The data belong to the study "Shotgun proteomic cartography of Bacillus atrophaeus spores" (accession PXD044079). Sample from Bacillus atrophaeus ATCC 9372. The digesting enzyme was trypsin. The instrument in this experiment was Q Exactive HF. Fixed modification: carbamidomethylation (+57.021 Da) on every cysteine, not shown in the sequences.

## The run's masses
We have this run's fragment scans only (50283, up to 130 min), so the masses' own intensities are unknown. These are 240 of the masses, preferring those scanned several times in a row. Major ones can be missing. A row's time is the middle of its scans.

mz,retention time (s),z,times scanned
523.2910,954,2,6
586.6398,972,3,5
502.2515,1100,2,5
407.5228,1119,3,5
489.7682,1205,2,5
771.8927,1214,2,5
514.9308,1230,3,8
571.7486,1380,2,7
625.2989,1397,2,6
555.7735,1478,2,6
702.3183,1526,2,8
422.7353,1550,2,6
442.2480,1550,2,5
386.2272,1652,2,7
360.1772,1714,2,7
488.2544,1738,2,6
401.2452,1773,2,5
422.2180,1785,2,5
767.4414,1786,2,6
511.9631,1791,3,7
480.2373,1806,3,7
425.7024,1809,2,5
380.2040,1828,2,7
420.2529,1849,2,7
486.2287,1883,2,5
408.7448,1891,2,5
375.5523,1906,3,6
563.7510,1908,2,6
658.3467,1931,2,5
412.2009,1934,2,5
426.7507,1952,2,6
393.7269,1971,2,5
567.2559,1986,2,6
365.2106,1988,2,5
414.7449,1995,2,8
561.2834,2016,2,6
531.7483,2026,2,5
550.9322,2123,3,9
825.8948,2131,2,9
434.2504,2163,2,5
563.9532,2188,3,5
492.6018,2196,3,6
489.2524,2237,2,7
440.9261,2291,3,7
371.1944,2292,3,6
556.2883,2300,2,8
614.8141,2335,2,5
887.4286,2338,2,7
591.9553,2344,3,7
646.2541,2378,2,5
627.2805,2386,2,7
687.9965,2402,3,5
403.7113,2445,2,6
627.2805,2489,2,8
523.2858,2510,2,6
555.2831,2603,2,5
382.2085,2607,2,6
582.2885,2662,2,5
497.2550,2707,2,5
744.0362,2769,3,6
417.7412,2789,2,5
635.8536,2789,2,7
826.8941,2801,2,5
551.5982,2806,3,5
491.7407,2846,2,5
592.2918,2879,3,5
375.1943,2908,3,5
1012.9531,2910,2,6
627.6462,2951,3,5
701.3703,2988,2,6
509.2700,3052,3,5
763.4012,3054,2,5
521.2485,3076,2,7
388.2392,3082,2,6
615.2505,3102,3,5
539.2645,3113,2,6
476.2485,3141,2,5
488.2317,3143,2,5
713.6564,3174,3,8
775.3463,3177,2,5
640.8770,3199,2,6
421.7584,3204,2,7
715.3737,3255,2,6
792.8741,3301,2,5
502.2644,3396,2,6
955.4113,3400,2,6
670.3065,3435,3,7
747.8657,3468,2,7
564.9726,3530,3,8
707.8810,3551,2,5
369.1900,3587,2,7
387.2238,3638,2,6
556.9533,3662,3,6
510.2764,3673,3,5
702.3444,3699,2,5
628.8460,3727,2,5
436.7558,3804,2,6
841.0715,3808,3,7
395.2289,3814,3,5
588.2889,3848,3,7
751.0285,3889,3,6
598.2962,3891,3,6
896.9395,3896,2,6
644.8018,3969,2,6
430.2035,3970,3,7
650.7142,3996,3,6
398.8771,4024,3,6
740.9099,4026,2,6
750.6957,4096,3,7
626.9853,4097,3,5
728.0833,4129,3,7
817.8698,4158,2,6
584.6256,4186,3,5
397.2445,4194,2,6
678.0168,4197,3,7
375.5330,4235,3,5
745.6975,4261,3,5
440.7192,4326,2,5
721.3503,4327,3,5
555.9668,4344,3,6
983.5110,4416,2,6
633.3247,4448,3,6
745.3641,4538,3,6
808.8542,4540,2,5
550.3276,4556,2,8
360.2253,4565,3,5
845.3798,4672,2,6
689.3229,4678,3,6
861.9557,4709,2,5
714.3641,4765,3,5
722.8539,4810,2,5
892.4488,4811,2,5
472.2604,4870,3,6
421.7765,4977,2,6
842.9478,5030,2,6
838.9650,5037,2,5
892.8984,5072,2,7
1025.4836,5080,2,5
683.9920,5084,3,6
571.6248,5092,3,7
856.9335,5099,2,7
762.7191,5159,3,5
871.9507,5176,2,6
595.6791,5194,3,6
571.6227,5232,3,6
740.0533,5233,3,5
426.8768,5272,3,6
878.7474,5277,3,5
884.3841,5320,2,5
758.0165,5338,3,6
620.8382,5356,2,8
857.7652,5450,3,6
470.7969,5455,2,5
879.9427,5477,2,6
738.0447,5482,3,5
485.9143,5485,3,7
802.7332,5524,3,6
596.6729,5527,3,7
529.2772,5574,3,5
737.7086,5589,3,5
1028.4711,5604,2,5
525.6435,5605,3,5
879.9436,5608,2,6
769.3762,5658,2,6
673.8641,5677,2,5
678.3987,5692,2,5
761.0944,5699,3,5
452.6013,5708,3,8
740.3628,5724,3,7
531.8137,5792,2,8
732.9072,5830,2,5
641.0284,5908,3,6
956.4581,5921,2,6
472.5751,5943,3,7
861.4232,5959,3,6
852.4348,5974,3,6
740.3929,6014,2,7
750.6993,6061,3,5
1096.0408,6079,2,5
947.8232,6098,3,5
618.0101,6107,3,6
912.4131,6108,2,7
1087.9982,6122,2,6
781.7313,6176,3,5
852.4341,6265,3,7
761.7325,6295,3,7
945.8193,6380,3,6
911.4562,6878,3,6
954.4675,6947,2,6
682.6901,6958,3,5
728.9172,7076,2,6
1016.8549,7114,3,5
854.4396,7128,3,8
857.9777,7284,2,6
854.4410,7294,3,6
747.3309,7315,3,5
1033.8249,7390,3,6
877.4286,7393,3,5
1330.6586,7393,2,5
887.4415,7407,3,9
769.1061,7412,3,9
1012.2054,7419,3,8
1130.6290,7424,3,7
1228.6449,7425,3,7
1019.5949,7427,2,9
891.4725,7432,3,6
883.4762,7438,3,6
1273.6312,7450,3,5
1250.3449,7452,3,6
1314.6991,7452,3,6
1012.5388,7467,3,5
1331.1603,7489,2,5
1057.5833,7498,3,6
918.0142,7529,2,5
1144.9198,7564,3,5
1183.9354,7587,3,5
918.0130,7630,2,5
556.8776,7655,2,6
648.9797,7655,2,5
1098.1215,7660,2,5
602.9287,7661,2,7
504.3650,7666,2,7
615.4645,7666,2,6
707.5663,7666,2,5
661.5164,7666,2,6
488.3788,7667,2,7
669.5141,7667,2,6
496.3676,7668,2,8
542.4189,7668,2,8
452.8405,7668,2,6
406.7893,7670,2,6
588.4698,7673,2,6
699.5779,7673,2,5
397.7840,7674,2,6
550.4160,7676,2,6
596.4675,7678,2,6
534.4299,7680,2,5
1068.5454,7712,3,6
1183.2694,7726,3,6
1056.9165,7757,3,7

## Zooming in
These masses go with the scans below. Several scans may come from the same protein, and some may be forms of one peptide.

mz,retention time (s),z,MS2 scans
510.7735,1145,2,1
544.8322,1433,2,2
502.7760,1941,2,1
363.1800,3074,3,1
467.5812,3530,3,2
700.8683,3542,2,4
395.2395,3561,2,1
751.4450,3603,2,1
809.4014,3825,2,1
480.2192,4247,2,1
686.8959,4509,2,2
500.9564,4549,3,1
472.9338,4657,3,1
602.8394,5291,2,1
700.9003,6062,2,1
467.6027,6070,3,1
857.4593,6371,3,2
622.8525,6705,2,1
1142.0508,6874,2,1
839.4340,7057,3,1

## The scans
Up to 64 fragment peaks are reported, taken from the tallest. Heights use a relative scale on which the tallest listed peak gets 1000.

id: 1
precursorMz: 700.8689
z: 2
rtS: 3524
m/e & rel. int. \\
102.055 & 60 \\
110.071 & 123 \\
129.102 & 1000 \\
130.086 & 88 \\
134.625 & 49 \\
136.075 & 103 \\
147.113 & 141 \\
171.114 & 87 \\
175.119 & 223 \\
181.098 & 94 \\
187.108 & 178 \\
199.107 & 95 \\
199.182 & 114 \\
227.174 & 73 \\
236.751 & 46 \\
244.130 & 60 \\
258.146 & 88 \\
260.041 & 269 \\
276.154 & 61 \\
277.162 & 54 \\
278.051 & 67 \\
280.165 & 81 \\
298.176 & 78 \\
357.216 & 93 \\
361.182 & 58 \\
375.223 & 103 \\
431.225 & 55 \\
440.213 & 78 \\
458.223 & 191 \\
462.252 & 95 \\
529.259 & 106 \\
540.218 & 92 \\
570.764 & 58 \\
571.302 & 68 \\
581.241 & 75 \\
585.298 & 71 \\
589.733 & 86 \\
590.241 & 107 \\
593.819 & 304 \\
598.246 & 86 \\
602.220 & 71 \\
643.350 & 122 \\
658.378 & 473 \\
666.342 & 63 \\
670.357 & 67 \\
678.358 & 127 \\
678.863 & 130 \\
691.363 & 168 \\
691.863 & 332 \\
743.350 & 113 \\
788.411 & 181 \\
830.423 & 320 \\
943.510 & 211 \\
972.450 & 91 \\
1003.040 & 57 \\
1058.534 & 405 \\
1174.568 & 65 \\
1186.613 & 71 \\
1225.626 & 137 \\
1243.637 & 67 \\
Assigned peaks:
* 129.102 = y1-H2O
* 658.378 = y6
* 1058.534 = y10
* 691.863 = parent-H2O 2+
* 830.423 = y8
* 593.819 = y11 2+
* 943.510 = y9
* 458.223 = b4
* 187.108 = a2
* 147.113 = y1
* 643.350 = y12 2+
* 743.350 = b7
* 375.223 = y3
* 462.252 = y4
* 357.216 = y3-H2O
* 258.146 = y2-H2O
* 130.086 = y1-NH3
* 171.114 = int. IG
* 440.213 = b4-H2O
* 1186.613 = y11
* 585.298 = y11-NH3 2+
* 571.302 = b5
* 276.154 = y2
* 102.055 = Imm-E
* 244.130 = int. KD
Rank 1: DVKDIGDPVSVEK
Match probability: 0.99
Protein: ABC transporter ferrioxamine binding lipoprotein (BATR1942_17840, A0ABM5M2Q3)

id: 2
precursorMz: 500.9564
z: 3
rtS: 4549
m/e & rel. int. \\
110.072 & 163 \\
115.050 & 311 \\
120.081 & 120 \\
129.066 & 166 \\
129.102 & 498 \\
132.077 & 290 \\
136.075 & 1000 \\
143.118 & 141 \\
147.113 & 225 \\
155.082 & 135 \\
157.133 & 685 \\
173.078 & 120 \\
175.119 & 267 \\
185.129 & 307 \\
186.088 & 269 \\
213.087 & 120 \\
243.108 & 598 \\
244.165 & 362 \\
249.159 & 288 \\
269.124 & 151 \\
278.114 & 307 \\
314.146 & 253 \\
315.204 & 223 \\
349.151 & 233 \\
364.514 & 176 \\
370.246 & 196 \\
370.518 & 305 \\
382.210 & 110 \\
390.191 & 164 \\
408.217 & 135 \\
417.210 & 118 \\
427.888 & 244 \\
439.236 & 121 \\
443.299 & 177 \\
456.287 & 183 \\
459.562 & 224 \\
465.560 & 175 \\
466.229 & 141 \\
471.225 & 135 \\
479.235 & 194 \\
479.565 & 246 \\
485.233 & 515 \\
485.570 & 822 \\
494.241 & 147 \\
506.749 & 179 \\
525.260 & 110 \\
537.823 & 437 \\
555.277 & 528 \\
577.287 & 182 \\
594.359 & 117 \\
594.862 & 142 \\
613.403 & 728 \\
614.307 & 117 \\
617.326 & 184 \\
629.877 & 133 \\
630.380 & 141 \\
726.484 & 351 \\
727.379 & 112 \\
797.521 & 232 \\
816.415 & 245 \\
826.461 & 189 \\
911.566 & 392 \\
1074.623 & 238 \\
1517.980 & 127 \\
Assigned peaks:
* 136.075 = Imm-Y
* 613.403 = y6
* 243.108 = b3
* 129.102 = y1-H2O
* 537.823 = y10 2+
* 911.566 = y9
* 244.165 = y2
* 726.484 = y7
* 115.050 = b2
* 314.146 = b4
* 1074.623 = y10
* 349.151 = int. YNA
* 797.521 = y8
* 147.113 = y1
* 315.204 = y3
* 370.246 = int. GLKA
* 456.287 = y9 2+
* 443.299 = y4
* 594.862 = y11 2+ iso1
* 630.380 = y12 2+ iso1
* 629.877 = y12 2+
* 594.359 = y11 2+
Rank 1: GGQAIYNALGLKAPK
Match probability: 0.99
Protein: ABC transporter ferrioxamine binding lipoprotein (BATR1942_17840, A0ABM5M2Q3)

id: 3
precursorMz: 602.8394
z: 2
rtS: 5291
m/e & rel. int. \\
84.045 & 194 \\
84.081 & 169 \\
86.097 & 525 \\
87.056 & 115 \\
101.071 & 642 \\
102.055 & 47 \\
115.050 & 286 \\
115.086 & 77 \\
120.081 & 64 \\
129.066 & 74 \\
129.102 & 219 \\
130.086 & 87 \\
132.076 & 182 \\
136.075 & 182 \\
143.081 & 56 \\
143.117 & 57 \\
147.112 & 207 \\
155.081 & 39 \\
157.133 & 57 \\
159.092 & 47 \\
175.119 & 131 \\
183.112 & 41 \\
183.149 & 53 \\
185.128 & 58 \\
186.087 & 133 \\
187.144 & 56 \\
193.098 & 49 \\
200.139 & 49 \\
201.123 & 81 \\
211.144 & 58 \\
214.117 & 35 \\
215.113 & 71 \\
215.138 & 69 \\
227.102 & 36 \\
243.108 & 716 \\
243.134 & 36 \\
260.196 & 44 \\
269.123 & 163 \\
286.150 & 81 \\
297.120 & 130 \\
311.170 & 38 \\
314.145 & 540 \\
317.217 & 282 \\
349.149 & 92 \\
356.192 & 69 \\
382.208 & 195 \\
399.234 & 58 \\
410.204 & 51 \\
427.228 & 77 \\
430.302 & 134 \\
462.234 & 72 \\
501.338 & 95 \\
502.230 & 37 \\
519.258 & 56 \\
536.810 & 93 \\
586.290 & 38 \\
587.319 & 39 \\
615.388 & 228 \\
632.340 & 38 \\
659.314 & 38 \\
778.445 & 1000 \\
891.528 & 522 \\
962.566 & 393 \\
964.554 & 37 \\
Compared with scan 2, this peptide measures about 296.18 Da lighter. Recurring here: that scan's b2, b3, b4 and y1. Moved by the same mass: scan 2's y6 to 317.217 (y3 here), y7 to 430.302 (y4 here), y8 to 501.338 (y5 here), y9 to 615.388 (y6 here), y10 to 778.445 (y7 here).
Assigned peaks:
* 778.445 = y7
* 243.108 = b3
* 101.071 = Imm-Q
* 314.145 = b4
* 86.097 = Imm-L/I
* 891.528 = y8
* 962.566 = y9
* 115.050 = b2
* 317.217 = y3
* 615.388 = y6
* 129.102 = y1-H2O
* 147.112 = y1
* 84.045 = Imm-Q-NH3
* 136.075 = Imm-Y
* 84.081 = Imm-K-NH3
* 430.302 = y4
* 186.087 = int. GQ
* 297.120 = b4-NH3
* 87.056 = a2
* 501.338 = y5
* 349.149 = int. YNA
* 130.086 = y1-NH3
* 286.150 = a4
* 427.228 = b5
* 462.234 = int. AIYN
* 215.113 = a3
* 356.192 = int. NALG
* 185.128 = int. AI
* 399.234 = a5
* 157.133 = int. AI-CO
* 410.204 = b5-NH3
* 260.196 = y2
Rank 1: GGQAIYNALGLK
Match probability: 0.99
Protein: ABC transporter ferrioxamine binding lipoprotein (BATR1942_17840, A0ABM5M2Q3)

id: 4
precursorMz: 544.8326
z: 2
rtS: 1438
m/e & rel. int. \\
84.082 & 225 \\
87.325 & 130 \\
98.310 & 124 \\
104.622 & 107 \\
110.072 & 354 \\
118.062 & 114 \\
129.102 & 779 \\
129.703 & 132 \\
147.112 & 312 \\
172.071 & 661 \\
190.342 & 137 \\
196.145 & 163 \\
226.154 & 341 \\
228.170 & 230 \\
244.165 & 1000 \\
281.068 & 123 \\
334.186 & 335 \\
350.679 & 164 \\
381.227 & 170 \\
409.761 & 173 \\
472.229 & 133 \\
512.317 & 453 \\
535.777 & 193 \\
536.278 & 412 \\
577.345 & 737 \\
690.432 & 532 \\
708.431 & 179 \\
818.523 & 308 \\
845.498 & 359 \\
Assigned peaks:
* 244.165 = y2
* 129.102 = y1-H2O
* 577.345 = y5
* 172.071 = b2
* 690.432 = y6
* 512.317 = b5
* 845.498 = b8
* 110.072 = Imm-H
* 226.154 = y2-H2O
* 334.186 = int. PVH
* 147.112 = y1
* 818.523 = y7
* 228.170 = int. VK
* 84.082 = Imm-K-NH3
* 708.431 = b7
* 409.761 = y7 2+
* 381.227 = y3
Rank 1: GNVKIPVHPK
Match probability: 0.99
Protein: ABC transporter ferrioxamine binding lipoprotein (BATR1942_17840, A0ABM5M2Q3)

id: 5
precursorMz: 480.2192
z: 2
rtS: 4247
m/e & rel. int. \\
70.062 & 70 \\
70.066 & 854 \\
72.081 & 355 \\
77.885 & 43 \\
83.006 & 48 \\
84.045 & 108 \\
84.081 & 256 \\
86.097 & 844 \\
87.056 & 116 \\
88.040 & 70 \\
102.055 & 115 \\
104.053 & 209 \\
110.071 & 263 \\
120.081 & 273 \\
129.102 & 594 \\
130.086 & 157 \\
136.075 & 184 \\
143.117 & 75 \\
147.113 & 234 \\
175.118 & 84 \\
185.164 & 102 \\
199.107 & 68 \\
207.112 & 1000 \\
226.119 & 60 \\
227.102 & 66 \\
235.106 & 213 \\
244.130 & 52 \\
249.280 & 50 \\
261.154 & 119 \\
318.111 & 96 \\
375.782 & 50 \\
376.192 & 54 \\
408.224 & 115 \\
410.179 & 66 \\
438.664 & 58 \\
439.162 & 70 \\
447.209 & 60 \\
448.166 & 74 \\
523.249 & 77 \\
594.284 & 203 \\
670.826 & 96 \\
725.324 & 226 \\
Assigned peaks:
* 207.112 = a2
* 129.102 = y1-H2O
* 120.081 = Imm-F
* 84.081 = Imm-K-NH3
* 147.113 = y1
* 725.324 = y6
* 235.106 = b2
* 104.053 = Imm-M
* 594.284 = y5
* 130.086 = y1-NH3
* 261.154 = y2
* 87.056 = Imm-N
* 408.224 = y3
* 318.111 = int. MAD
* 523.249 = y4
* 88.040 = Imm-D
* 244.130 = y2-NH3
Rank 1: SFMADFNK
Match probability: 0.99
Protein: ABC transporter ferrioxamine binding lipoprotein (BATR1942_17840, A0ABM5M2Q3)

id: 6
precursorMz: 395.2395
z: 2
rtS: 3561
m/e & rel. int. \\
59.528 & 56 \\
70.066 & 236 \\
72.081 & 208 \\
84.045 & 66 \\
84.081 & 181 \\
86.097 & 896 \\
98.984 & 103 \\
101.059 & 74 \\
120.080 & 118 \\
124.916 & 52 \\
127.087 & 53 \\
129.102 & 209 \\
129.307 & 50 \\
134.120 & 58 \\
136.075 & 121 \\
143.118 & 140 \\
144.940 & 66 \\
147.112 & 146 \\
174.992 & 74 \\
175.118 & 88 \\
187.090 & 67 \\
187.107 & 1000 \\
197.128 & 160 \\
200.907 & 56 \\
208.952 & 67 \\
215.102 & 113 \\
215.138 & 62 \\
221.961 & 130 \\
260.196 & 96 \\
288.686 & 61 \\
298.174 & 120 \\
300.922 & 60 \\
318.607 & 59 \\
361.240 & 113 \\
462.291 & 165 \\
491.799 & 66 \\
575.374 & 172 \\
Assigned peaks:
* 187.107 = a2
* 86.097 = Imm-L/I
* 129.102 = y1-H2O
* 72.081 = Imm-V
* 84.081 = Imm-K-NH3
* 575.374 = y5
* 462.291 = y4
* 197.128 = int. IT-H2O
* 147.112 = y1
* 215.102 = b2
* 361.240 = y3
* 260.196 = y2
* 215.138 = int. IT
Rank 1: DVITTLK
Match probability: 0.99
Protein: Exodeoxyribonuclease 7 large subunit (xseA, A0ABM5LYT0)

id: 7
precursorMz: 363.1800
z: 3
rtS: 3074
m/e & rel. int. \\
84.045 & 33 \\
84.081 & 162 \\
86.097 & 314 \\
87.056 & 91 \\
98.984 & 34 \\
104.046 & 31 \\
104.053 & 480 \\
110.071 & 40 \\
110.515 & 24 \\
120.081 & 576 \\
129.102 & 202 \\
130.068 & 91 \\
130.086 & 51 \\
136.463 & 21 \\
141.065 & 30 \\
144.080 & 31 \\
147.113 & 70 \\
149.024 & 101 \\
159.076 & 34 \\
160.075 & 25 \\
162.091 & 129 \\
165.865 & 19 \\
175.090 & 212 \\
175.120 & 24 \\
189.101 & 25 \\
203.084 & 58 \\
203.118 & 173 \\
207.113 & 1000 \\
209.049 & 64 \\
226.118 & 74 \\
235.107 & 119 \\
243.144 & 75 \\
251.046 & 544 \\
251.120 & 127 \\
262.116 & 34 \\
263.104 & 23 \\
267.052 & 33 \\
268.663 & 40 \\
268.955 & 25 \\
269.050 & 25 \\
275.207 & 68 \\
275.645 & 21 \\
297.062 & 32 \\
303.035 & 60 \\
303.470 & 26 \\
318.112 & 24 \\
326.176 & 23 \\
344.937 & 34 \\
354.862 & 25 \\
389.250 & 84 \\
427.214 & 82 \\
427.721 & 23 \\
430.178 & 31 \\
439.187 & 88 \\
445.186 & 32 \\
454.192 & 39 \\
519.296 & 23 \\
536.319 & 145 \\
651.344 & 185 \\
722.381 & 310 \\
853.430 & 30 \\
Compared with scan 5, this peptide measures about 128.09 Da heavier. The peaks in common include scan 5's b2 and y1. Moved by the same mass: scan 5's y2 to 389.250 (y3 here), y3 to 536.319 (y4 here), y4 to 651.344 (y5 here), y5 to 722.381 (y6 here), y6 to 853.430 (y7 here).
Assigned peaks:
* 207.113 = a2
* 120.081 = Imm-F
* 104.053 = Imm-M
* 722.381 = y6
* 175.090 = int. MA-CO
* 129.102 = y1-H2O
* 651.344 = y5
* 84.081 = Imm-K-NH3
* 536.319 = y4
* 235.107 = b2
* 87.056 = Imm-N
* 389.250 = y3
* 427.214 = y7 2+
* 243.144 = int. NK
* 147.113 = y1
* 275.207 = y2
* 203.084 = int. MA
* 130.086 = y1-NH3
* 268.663 = y4 2+
* 262.116 = int. FN
* 853.430 = y7
* 318.112 = int. MAD
* 263.104 = int. DF
* 519.296 = y4-NH3
* 326.176 = y5 2+
Rank 1: SFMADFNKK
Match probability: 0.99
Protein: ABC transporter ferrioxamine binding lipoprotein (BATR1942_17840, A0ABM5M2Q3)

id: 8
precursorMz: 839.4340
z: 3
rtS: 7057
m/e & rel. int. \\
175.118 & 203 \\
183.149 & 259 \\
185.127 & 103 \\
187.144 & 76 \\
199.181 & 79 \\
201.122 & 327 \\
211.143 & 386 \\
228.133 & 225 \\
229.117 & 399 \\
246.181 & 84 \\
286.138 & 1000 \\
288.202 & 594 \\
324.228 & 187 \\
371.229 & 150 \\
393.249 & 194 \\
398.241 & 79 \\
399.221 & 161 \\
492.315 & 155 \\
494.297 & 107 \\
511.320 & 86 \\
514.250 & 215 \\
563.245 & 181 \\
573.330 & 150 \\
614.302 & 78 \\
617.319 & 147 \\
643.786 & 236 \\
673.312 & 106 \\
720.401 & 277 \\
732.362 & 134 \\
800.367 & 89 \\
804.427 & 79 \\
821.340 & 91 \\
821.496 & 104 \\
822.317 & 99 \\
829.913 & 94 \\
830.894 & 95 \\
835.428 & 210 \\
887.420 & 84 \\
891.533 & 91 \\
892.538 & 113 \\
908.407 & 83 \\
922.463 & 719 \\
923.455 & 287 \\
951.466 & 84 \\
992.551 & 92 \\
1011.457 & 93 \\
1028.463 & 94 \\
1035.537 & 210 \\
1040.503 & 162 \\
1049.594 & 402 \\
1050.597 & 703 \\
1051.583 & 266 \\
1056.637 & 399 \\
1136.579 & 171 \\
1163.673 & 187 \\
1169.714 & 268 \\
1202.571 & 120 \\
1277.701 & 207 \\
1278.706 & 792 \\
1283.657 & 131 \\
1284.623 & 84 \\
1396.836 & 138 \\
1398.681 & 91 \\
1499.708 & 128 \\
Assigned peaks:
* 286.138 = int. VAD
* 922.463 = y8
* 288.202 = y2
* 211.143 = b2
* 720.401 = y6
* 183.149 = a2
* 228.133 = int. AVG
* 835.428 = y7
* 1035.537 = y9
* 175.118 = y1
* 324.228 = b3
* 1136.579 = y10
* 1040.503 = y19 2+
* 399.221 = int. VADI
* 371.229 = int. ISAV
* 573.330 = y5
* 617.319 = b12 2+
* 732.362 = b14-H2O 2+
* 1283.657 = y11
* 1499.708 = y13
* 1398.681 = y12
Rank 1: IPIISAVGHETDFTISDFVADIR
Match probability: 0.90
Protein: Exodeoxyribonuclease 7 large subunit (xseA, A0ABM5LYT0)

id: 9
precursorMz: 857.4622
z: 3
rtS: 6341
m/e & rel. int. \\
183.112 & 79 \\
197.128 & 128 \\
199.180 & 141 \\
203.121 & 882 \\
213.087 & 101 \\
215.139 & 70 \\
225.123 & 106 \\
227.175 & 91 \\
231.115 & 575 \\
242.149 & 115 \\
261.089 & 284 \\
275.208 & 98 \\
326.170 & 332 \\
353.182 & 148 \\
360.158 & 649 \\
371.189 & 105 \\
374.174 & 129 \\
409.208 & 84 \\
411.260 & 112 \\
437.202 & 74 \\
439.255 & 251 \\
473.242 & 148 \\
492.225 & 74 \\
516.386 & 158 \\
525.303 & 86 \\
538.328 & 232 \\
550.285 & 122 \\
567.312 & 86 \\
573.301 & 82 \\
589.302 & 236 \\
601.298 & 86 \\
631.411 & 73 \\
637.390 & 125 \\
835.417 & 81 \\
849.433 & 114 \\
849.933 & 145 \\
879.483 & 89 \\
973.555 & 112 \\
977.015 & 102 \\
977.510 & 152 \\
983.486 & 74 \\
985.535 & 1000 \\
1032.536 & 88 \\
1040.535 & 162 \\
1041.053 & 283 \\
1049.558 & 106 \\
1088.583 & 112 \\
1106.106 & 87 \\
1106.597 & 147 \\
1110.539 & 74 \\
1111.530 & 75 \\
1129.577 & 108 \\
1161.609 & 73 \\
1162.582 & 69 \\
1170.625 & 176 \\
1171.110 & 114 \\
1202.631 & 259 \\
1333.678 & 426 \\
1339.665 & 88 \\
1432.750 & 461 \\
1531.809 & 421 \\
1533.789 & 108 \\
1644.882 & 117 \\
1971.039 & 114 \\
Assigned peaks:
* 985.535 = y17 2+
* 203.121 = a2
* 360.158 = b3
* 231.115 = b2
* 1432.750 = y12
* 1333.678 = y11
* 1531.809 = y13
* 326.170 = int. PDL
* 261.089 = int. ME
* 1041.053 = y18-NH3 2+
* 1202.631 = y10
* 439.255 = int. PDLI
* 1170.625 = y20 2+
* 516.386 = y4
* 977.510 = y17-NH3 2+ iso1
* 353.182 = int. ELQ-H2O
* 473.242 = b4
* 199.180 = int. LI-CO
* 374.174 = int. MEL
* 637.390 = int. PDLIVV
* 1644.882 = y14
* 242.149 = int. LQ
* 973.555 = y8
* 1088.583 = y9
* 1049.558 = y18 2+
* 371.189 = int. ELQ
* 977.015 = y17-NH3 2+
* 213.087 = int. PD
* 275.208 = y2
* 227.175 = int. LI
* 879.483 = y15 2+
* 1106.106 = y19 2+
* 601.298 = b5
* 573.301 = a5
* 1161.609 = y20-H2O 2+
* 631.411 = y5
Rank 1: VMELQPDLIVVMNDENVDKLKK
Match probability: 0.90
Protein: ABC transporter ferrioxamine binding lipoprotein (BATR1942_17840, A0ABM5M2Q3)

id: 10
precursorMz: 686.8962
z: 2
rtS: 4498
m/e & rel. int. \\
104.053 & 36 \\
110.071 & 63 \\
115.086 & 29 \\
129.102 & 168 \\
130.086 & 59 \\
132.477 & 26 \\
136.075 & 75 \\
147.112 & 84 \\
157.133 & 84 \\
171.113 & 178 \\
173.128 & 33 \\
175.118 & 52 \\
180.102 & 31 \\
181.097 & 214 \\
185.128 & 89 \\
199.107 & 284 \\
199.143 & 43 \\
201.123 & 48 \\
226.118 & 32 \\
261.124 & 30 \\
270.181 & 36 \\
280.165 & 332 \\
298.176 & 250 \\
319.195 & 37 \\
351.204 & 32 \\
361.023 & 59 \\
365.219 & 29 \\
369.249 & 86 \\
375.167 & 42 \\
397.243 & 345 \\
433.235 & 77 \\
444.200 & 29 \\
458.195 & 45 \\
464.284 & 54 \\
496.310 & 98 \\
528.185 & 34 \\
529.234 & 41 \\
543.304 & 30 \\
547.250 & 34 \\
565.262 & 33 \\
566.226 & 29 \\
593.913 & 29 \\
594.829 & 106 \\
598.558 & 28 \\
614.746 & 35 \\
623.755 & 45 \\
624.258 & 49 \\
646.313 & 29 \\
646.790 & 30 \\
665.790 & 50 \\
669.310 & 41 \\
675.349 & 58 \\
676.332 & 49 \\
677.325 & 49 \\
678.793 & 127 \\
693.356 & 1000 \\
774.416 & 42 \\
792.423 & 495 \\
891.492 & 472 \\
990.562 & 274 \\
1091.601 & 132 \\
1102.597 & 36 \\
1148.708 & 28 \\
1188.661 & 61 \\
Assigned peaks:
* 693.356 = y6
* 792.423 = y7
* 891.492 = y8
* 397.243 = int. PTVV
* 280.165 = int. PTV-H2O
* 199.107 = int. PT
* 990.562 = y9
* 298.176 = int. PTV
* 181.097 = int. PT-H2O
* 171.113 = int. PT-CO
* 129.102 = y1-H2O
* 1091.601 = y10
* 594.829 = y11 2+
* 496.310 = int. PTVVV
* 185.128 = b2
* 157.133 = a2
* 147.112 = y1
* 433.235 = y4
* 136.075 = Imm-Y
* 1188.661 = y11
* 130.086 = y1-NH3
* 675.349 = y6-H2O
* 464.284 = b5-H2O
* 676.332 = y6-NH3
* 201.123 = y2-NH3
* 199.143 = int. VV
* 375.167 = int. PYN
* 774.416 = y7-H2O
* 319.195 = y3
* 547.250 = int. PYNTA
* 261.124 = int. PY
* 365.219 = b4-H2O
Rank 1: IAPTVVVPYNTAK
Match probability: 0.99
Protein: ABC transporter ferrioxamine binding lipoprotein (BATR1942_17840, A0ABM5M2Q3)

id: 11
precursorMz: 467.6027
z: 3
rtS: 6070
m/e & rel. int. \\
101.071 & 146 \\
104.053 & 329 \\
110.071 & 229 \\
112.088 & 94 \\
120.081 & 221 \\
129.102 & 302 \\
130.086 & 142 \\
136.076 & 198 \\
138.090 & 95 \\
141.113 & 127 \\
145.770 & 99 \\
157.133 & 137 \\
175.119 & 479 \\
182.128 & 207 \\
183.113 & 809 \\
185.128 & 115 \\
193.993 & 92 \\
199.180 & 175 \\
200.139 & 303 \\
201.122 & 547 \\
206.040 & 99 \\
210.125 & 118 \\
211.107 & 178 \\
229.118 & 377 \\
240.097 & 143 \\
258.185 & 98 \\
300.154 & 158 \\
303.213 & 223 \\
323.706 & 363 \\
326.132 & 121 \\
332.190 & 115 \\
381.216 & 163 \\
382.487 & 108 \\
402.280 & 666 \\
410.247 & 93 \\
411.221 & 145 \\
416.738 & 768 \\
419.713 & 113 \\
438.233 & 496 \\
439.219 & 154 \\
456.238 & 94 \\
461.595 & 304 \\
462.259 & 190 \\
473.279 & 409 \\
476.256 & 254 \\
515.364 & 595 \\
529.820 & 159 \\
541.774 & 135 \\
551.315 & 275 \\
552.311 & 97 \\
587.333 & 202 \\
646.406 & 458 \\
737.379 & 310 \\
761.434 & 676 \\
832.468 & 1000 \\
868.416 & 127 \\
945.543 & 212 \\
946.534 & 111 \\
Assigned peaks:
* 832.468 = y7
* 416.738 = y7 2+
* 761.434 = y6
* 402.280 = y3
* 515.364 = y4
* 201.122 = int. DL-CO
* 438.233 = b4-H2O
* 175.119 = y1
* 646.406 = y5
* 473.279 = y8 2+
* 229.118 = int. DL
* 323.706 = y5 2+
* 104.053 = Imm-M
* 737.379 = b7-H2O
* 461.595 = parent-H2O 3+
* 200.139 = a2
* 551.315 = b5-H2O
* 303.213 = y2
* 945.543 = y8
* 587.333 = y10 2+
* 211.107 = b2-NH3
* 381.216 = y6 2+
* 529.820 = y9 2+
* 300.154 = int. IAD
* 439.219 = b4-NH3
* 101.071 = a1
* 157.133 = int. IA-CO
* 868.416 = b8-H2O
* 326.132 = b3-NH3
* 210.125 = b2-H2O
* 185.128 = int. IA
* 258.185 = y4 2+
* 112.088 = Imm-R-NH3
* 456.238 = b4
Rank 1: QVDLIADMLVKR
Match probability: 0.99
Protein: ABC transporter ferrioxamine binding lipoprotein (BATR1942_17840, A0ABM5M2Q3)

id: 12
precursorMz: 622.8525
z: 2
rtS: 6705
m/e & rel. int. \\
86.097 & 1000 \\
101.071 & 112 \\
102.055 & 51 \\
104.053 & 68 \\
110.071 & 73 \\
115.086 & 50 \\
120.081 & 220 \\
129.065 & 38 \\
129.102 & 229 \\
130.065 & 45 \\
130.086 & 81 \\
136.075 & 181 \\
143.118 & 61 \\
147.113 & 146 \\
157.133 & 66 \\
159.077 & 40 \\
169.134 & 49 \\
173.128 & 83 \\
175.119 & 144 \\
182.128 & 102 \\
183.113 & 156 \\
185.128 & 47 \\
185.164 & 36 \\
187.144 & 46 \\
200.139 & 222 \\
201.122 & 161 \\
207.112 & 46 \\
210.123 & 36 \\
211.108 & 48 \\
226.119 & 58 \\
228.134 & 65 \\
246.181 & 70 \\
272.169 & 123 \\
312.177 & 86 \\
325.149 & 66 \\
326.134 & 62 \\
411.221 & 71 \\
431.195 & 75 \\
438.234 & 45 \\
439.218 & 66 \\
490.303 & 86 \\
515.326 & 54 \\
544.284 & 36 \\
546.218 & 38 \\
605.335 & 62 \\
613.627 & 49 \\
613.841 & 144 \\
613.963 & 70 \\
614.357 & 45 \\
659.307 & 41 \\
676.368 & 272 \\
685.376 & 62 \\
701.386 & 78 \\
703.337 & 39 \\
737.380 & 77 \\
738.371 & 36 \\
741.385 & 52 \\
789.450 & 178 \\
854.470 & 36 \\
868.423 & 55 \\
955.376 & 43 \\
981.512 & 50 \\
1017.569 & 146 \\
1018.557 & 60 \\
Against scan 11, this peptide measures about 156.10 Da lighter. Moved by the same mass: scan 11's y2 to 147.113 (y1 here), y3 to 246.181 (y2 here), y5 to 490.303 (y4 here), y6 to 605.335 (y5 here), y7 to 676.368 (y6 here).
Assigned peaks:
* 86.097 = Imm-L/I
* 676.368 = y6
* 129.102 = y1-H2O
* 200.139 = a2
* 789.450 = y7
* 147.113 = y1
* 1017.569 = y9
* 613.841 = parent-H2O 2+
* 101.071 = a1
* 490.303 = y4
* 130.086 = y1-NH3
* 737.380 = b7-H2O
* 431.195 = int. IADM
* 246.181 = y2
* 104.053 = Imm-M
* 325.149 = b3-H2O
* 157.133 = int. IA-CO
* 439.218 = b4-NH3
* 228.134 = b2
* 326.134 = b3-NH3
* 605.335 = y5
* 868.423 = b8-H2O
* 981.512 = b9-H2O
* 211.108 = b2-NH3
* 185.128 = int. IA
* 438.234 = b4-H2O
* 738.371 = b7-NH3
* 210.123 = b2-H2O
Rank 1: QVDLIADMLVK
Match probability: 0.99
Protein: ABC transporter ferrioxamine binding lipoprotein (BATR1942_17840, A0ABM5M2Q3)

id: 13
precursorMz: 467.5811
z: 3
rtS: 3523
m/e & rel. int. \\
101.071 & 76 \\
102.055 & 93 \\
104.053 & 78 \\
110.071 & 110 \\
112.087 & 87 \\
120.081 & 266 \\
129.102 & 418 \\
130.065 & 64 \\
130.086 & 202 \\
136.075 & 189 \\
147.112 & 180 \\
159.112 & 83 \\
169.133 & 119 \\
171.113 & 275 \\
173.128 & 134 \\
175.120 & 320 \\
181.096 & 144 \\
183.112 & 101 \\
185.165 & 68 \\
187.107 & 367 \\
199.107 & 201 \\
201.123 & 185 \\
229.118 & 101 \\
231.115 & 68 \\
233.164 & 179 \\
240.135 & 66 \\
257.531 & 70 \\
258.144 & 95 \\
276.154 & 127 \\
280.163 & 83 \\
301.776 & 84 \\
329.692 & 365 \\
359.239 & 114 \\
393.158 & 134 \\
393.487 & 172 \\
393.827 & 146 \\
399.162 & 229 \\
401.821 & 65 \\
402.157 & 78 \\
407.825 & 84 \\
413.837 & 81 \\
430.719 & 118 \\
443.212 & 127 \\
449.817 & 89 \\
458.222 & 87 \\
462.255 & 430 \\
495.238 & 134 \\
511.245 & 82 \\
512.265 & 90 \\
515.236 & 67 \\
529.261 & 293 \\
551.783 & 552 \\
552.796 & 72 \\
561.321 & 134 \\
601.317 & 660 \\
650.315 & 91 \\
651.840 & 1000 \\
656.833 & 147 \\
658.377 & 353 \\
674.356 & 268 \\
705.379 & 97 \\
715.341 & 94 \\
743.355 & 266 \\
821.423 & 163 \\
Same neutral mass as scan 1, at another charge and at about the same time. Recurring here: that scan's b4, b7, y1, y2, y4 and y6.
Assigned peaks:
* 462.255 = y4
* 129.102 = y1-H2O
* 187.107 = a2
* 329.692 = y6 2+
* 658.377 = y6
* 743.355 = b7
* 130.086 = y1-NH3
* 147.112 = y1
* 561.321 = y5
* 276.154 = y2
* 258.144 = y2-H2O
* 102.055 = Imm-E
* 458.222 = b4
Rank 1: DVKDIGDPVSVEK
Match probability: 0.99
Protein: ABC transporter ferrioxamine binding lipoprotein (BATR1942_17840, A0ABM5M2Q3)

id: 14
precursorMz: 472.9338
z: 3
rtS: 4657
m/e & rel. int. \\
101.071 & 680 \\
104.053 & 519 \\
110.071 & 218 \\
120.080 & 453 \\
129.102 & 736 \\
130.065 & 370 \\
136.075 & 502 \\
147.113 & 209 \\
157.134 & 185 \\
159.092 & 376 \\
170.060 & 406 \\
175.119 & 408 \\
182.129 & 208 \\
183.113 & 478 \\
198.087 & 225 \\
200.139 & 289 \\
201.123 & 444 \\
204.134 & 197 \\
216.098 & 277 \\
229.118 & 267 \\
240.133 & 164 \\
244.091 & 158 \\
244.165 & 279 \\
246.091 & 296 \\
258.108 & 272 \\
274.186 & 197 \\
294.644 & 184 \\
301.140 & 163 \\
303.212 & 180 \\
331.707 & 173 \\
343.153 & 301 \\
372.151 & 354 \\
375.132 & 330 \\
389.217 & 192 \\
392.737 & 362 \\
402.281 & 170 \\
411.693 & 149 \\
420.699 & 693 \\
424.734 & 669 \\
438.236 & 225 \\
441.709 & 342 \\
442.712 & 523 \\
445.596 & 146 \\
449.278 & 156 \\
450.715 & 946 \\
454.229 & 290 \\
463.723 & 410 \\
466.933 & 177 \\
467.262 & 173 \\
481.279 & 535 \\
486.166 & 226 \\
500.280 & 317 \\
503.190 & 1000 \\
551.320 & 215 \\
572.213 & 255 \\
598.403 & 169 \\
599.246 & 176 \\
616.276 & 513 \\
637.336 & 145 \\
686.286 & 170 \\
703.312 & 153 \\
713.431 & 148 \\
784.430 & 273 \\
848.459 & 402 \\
Against scan 11, the neutral mass is about 15.99 Da heavier. Shared peaks include scan 11's y1, y2 and y3. Moved by the same mass, divided by the ion's charge: that scan's y5 2+ to 331.707, y6 2+ to 389.217, y7 to 848.459, y7 2+ to 424.734, y8 2+ to 481.279.
Assigned peaks:
* 101.071 = a1
* 424.734 = y7 2+
* 481.279 = y8 2+
* 104.053 = Imm-M
* 175.119 = y1
* 848.459 = y7
* 392.737 = y7-CH4SO 2+
* 200.139 = a2
* 438.236 = b4-H2O
* 551.320 = b5-H2O
* 389.217 = y6 2+
* 303.212 = y2
* 466.933 = parent-H2O 3+
* 467.262 = parent-NH3 3+
* 331.707 = y5 2+
* 402.281 = y3
* 598.403 = y5-CH4SO
* 449.278 = y8-CH4SO 2+
* 713.431 = y6-CH4SO
Rank 1: QVDLIADM(+15.99)LVKR
Match probability: 0.99
Protein: ABC transporter ferrioxamine binding lipoprotein (BATR1942_17840, A0ABM5M2Q3)

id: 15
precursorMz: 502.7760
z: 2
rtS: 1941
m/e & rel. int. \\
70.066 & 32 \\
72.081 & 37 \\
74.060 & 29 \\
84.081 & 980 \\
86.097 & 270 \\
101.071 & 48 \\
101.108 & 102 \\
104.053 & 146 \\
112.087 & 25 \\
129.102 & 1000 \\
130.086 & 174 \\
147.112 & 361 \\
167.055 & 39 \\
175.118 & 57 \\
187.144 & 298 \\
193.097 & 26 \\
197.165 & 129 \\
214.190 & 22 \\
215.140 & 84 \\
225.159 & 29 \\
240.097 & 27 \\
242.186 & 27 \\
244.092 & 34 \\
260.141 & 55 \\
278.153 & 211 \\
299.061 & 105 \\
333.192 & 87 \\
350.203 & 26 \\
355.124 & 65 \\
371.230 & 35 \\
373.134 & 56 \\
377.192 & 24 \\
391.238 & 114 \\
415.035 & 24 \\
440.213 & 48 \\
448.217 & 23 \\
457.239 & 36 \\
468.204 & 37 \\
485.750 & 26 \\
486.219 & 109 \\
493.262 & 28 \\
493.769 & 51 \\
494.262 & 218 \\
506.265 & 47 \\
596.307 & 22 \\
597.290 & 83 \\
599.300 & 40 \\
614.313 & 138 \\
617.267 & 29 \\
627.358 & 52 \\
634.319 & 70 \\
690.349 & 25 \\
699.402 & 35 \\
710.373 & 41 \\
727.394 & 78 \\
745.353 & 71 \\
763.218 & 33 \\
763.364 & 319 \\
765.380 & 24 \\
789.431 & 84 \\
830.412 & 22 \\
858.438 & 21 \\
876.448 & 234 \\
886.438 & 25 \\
Assigned peaks:
* 129.102 = y1-H2O
* 84.081 = Imm-K-NH3
* 147.112 = y1
* 763.364 = y6
* 86.097 = Imm-L/I
* 876.448 = y7
* 494.262 = parent-NH3 2+
* 278.153 = y2
* 130.086 = y1-NH3
* 104.053 = Imm-M
* 614.313 = b5
* 391.238 = y3
* 486.219 = int. IEQD
* 101.108 = a1
* 597.290 = b5-NH3
* 727.394 = b6
* 745.353 = y6-H2O
* 634.319 = y5
* 355.124 = int. EQD-H2O
* 373.134 = int. EQD
* 260.141 = y2-H2O
* 493.769 = parent-H2O 2+
* 101.071 = Imm-Q
* 506.265 = y4
* 710.373 = b6-NH3
* 699.402 = a6
* 371.230 = b3
* 244.092 = int. QD
* 225.159 = b2-NH3
* 242.186 = b2
* 596.307 = b5-H2O
* 214.190 = a2
* 858.438 = b7
Rank 1: KIEQDIMK
Match probability: 0.99
Protein: ABC transporter ferrioxamine binding lipoprotein (BATR1942_17840, A0ABM5M2Q3)

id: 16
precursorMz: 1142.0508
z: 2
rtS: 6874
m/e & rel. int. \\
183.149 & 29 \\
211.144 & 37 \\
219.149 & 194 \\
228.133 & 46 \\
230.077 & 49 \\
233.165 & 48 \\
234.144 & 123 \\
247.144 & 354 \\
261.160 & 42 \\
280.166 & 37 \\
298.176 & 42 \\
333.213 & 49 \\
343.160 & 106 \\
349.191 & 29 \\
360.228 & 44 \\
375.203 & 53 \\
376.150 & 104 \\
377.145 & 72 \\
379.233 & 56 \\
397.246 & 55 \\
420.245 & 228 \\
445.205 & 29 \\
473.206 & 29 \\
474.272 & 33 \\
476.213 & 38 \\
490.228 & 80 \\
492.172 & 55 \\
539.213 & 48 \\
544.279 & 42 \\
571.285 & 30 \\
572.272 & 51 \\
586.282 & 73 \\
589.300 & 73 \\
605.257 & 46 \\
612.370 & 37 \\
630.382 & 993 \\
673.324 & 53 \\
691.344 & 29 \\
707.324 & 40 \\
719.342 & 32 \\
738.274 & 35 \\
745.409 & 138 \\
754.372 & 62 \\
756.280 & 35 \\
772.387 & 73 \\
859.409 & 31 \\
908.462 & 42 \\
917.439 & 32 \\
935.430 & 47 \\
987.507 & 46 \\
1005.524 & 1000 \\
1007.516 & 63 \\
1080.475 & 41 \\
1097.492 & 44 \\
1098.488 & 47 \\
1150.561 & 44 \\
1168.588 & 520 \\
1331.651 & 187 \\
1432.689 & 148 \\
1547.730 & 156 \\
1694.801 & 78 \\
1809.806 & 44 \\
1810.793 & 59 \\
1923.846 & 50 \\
Assigned peaks:
* 1005.524 = y9
* 630.382 = y6
* 1168.588 = y10
* 247.144 = b2
* 420.245 = y4
* 219.149 = a2
* 1331.651 = y11
* 1547.730 = y13
* 1432.689 = y12
* 745.409 = y7
* 234.144 = y2
* 343.160 = int. IND
* 376.150 = int. PYD
* 490.228 = int. FIND
* 1694.801 = y14
* 589.300 = b5
* 377.145 = int. NDF
* 397.246 = int. PISV
* 492.172 = int. NDFD
* 673.324 = int. PYDPIS
* 375.203 = int. FIN
* 572.272 = b5-NH3
* 1923.846 = y16
* 333.213 = y3
* 230.077 = int. ND
* 539.213 = int. YPYD
* 233.165 = int. FI-CO
* 1098.488 = b9-NH3
* 987.507 = y9-H2O
* 228.133 = int. IN
* 1097.492 = b9-H2O
* 360.228 = b3
* 1809.806 = y15
* 261.160 = int. FI
* 298.176 = int. PIS
* 612.370 = y6-H2O
* 211.144 = int. PI
* 280.166 = int. PIS-H2O
* 474.272 = b4
* 719.342 = b6-NH3
* 571.285 = b5-H2O
* 473.206 = int. PYDP
* 183.149 = int. PI-CO
Rank 1: VFINDFDTYYPYDPISVSK
Match probability: 0.99
Protein: ABC transporter ferrioxamine binding lipoprotein (BATR1942_17840, A0ABM5M2Q3)

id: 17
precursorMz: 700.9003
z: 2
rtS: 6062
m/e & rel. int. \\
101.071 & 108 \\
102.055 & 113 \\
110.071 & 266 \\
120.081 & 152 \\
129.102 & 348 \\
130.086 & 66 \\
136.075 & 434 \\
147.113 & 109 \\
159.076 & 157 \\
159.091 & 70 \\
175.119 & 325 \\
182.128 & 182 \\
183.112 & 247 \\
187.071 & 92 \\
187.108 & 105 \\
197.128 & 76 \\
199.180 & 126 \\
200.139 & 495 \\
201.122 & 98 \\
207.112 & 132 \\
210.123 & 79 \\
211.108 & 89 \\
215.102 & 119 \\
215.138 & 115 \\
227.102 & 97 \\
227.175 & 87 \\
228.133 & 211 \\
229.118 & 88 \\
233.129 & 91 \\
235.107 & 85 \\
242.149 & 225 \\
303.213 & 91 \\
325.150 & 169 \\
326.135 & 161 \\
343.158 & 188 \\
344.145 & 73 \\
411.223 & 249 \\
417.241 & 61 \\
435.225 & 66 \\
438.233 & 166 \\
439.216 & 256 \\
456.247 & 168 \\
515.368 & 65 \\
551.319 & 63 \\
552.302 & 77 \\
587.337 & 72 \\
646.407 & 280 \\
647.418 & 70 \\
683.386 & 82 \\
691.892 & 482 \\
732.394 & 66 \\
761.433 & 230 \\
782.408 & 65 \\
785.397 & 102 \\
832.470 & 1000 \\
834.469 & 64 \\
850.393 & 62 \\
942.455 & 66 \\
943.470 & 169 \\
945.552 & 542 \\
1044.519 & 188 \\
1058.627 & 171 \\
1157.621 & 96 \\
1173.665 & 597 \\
The same neutral mass as scan 11, in a different charge state and at about the same time. The peaks in common include scan 11's y1, y2, y4, y5, y6, y7, y8 and y10 2+.
Assigned peaks:
* 832.470 = y7
* 1173.665 = y10
* 945.552 = y8
* 200.139 = a2
* 691.892 = parent-H2O 2+
* 175.119 = y1
* 646.407 = y5
* 439.216 = b4-NH3
* 761.433 = y6
* 228.133 = b2
* 343.158 = b3
* 1058.627 = y9
* 325.150 = b3-H2O
* 456.247 = b4
* 438.233 = b4-H2O
* 326.135 = b3-NH3
* 159.076 = int. AD-CO
* 199.180 = int. LI-CO
* 215.102 = int. VD
* 101.071 = a1
* 187.108 = int. VD-CO
* 201.122 = int. DL-CO
* 187.071 = int. AD
* 303.213 = y2
* 211.108 = b2-NH3
* 229.118 = int. DL
* 227.175 = int. LI
* 210.123 = b2-H2O
* 552.302 = b5-NH3
* 587.337 = y10 2+
* 515.368 = y4
* 551.319 = b5-H2O
Rank 1: QVDLIADMLVKR
Match probability: 0.99
Protein: ABC transporter ferrioxamine binding lipoprotein (BATR1942_17840, A0ABM5M2Q3)

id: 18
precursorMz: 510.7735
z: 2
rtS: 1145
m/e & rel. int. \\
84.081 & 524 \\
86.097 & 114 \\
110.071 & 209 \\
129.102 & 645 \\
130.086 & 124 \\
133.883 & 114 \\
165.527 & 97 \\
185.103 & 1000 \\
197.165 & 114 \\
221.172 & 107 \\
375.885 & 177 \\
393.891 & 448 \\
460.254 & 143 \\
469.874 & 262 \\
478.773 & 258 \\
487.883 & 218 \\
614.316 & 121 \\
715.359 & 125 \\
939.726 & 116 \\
Assigned peaks:
* 129.102 = y1-H2O
* 84.081 = Imm-K-NH3
* 478.773 = parent-CH4SO 2+
* 715.359 = y6-CH4SO
* 130.086 = y1-NH3
* 614.316 = b5
* 86.097 = Imm-L/I
Rank 1: KIEQDIM(+15.99)K
Match probability: 0.60
Protein: ABC transporter ferrioxamine binding lipoprotein (BATR1942_17840, A0ABM5M2Q3), if the peptide is right

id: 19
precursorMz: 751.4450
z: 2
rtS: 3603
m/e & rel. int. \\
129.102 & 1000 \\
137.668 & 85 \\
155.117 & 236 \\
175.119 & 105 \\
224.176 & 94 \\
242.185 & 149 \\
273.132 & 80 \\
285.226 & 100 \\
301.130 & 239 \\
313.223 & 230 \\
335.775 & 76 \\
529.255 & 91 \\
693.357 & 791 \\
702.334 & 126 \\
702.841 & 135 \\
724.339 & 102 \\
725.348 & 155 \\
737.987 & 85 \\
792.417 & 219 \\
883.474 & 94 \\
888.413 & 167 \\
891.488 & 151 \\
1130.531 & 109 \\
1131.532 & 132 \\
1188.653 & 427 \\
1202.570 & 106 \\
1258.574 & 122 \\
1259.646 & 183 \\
Assigned peaks:
* 129.102 = y1-H2O
* 693.357 = y6
* 1188.653 = y11
* 313.223 = b3
* 792.417 = y7
* 891.488 = y8
* 242.185 = b2
* 285.226 = a3
* 224.176 = b2-H2O
Rank 1: KIAPTVVVPYNTAK selected as M+1
Match probability: 0.90
Protein: ABC transporter ferrioxamine binding lipoprotein (BATR1942_17840, A0ABM5M2Q3)

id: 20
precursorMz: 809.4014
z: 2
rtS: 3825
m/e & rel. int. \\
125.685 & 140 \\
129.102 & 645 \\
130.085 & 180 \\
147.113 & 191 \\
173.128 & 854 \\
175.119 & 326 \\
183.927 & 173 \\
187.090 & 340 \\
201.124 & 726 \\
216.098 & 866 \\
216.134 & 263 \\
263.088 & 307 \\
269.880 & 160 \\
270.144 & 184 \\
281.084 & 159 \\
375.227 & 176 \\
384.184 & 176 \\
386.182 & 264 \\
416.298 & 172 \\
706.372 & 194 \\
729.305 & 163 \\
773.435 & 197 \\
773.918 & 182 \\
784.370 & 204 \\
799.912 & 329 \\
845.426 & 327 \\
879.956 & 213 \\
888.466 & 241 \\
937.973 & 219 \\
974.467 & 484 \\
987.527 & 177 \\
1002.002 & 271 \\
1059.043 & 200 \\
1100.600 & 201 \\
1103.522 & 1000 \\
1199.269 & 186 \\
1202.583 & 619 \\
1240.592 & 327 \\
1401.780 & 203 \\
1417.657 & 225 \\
Assigned peaks:
* 1103.522 = y9
* 173.128 = a2
* 201.124 = b2
* 129.102 = y1-H2O
* 1202.583 = y10
* 974.467 = y8
* 845.426 = y7
* 1417.657 = y12
* 147.113 = y1
* 270.144 = b3-H2O
* 130.085 = y1-NH3
* 375.227 = y3
Rank 1: SISQVEENDQLEVK
Match probability: 0.99
Protein: Exodeoxyribonuclease 7 large subunit (xseA, A0ABM5LYT0)

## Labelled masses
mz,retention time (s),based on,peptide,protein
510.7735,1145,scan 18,KIEQDIM(+15.99)K (uncertain),"ABC transporter ferrioxamine binding lipoprotein (A0ABM5M2Q3), if the peptide is right"
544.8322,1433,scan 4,GNVKIPVHPK,ABC transporter ferrioxamine binding lipoprotein (A0ABM5M2Q3)
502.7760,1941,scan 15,KIEQDIMK,ABC transporter ferrioxamine binding lipoprotein (A0ABM5M2Q3)
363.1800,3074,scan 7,SFMADFNKK,ABC transporter ferrioxamine binding lipoprotein (A0ABM5M2Q3)
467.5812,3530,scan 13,DVKDIGDPVSVEK,ABC transporter ferrioxamine binding lipoprotein (A0ABM5M2Q3)
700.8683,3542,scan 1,DVKDIGDPVSVEK,ABC transporter ferrioxamine binding lipoprotein (A0ABM5M2Q3)
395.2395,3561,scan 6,DVITTLK,xseA
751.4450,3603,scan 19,KIAPTVVVPYNTAK selected as M+1,ABC transporter ferrioxamine binding lipoprotein (A0ABM5M2Q3)
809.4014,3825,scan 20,SISQVEENDQLEVK,xseA
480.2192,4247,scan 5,SFMADFNK,ABC transporter ferrioxamine binding lipoprotein (A0ABM5M2Q3)
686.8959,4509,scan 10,IAPTVVVPYNTAK,ABC transporter ferrioxamine binding lipoprotein (A0ABM5M2Q3)
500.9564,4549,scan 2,GGQAIYNALGLKAPK,ABC transporter ferrioxamine binding lipoprotein (A0ABM5M2Q3)
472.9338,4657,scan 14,QVDLIADM(+15.99)LVKR,ABC transporter ferrioxamine binding lipoprotein (A0ABM5M2Q3)
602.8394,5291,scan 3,GGQAIYNALGLK,ABC transporter ferrioxamine binding lipoprotein (A0ABM5M2Q3)
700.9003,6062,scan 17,QVDLIADMLVKR,ABC transporter ferrioxamine binding lipoprotein (A0ABM5M2Q3)
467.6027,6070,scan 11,QVDLIADMLVKR,ABC transporter ferrioxamine binding lipoprotein (A0ABM5M2Q3)
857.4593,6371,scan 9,VMELQPDLIVVMNDENVDKLKK,ABC transporter ferrioxamine binding lipoprotein (A0ABM5M2Q3)
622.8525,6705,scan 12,QVDLIADMLVK,ABC transporter ferrioxamine binding lipoprotein (A0ABM5M2Q3)
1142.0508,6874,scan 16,VFINDFDTYYPYDPISVSK,ABC transporter ferrioxamine binding lipoprotein (A0ABM5M2Q3)
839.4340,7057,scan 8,IPIISAVGHETDFTISDFVADIR,xseA

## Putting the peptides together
- Scans 1, 2, 3, 4, 5, 7, 9, 10, 11, 12, 13, 14, 15, 16, 17 and 19: 13 peptides of ABC transporter ferrioxamine binding lipoprotein (BATR1942_17840, A0ABM5M2Q3). These scans cover residues 50-59, 96-143, 164-172, 211-233 and 287-317 of its 323 residues. Scan 18 may belong here too.
- Scans 6, 8 and 20: 3 peptides of Exodeoxyribonuclease 7 large subunit (xseA, A0ABM5LYT0). These scans cover residues 154-160, 229-251 and 417-430 of its 448 residues.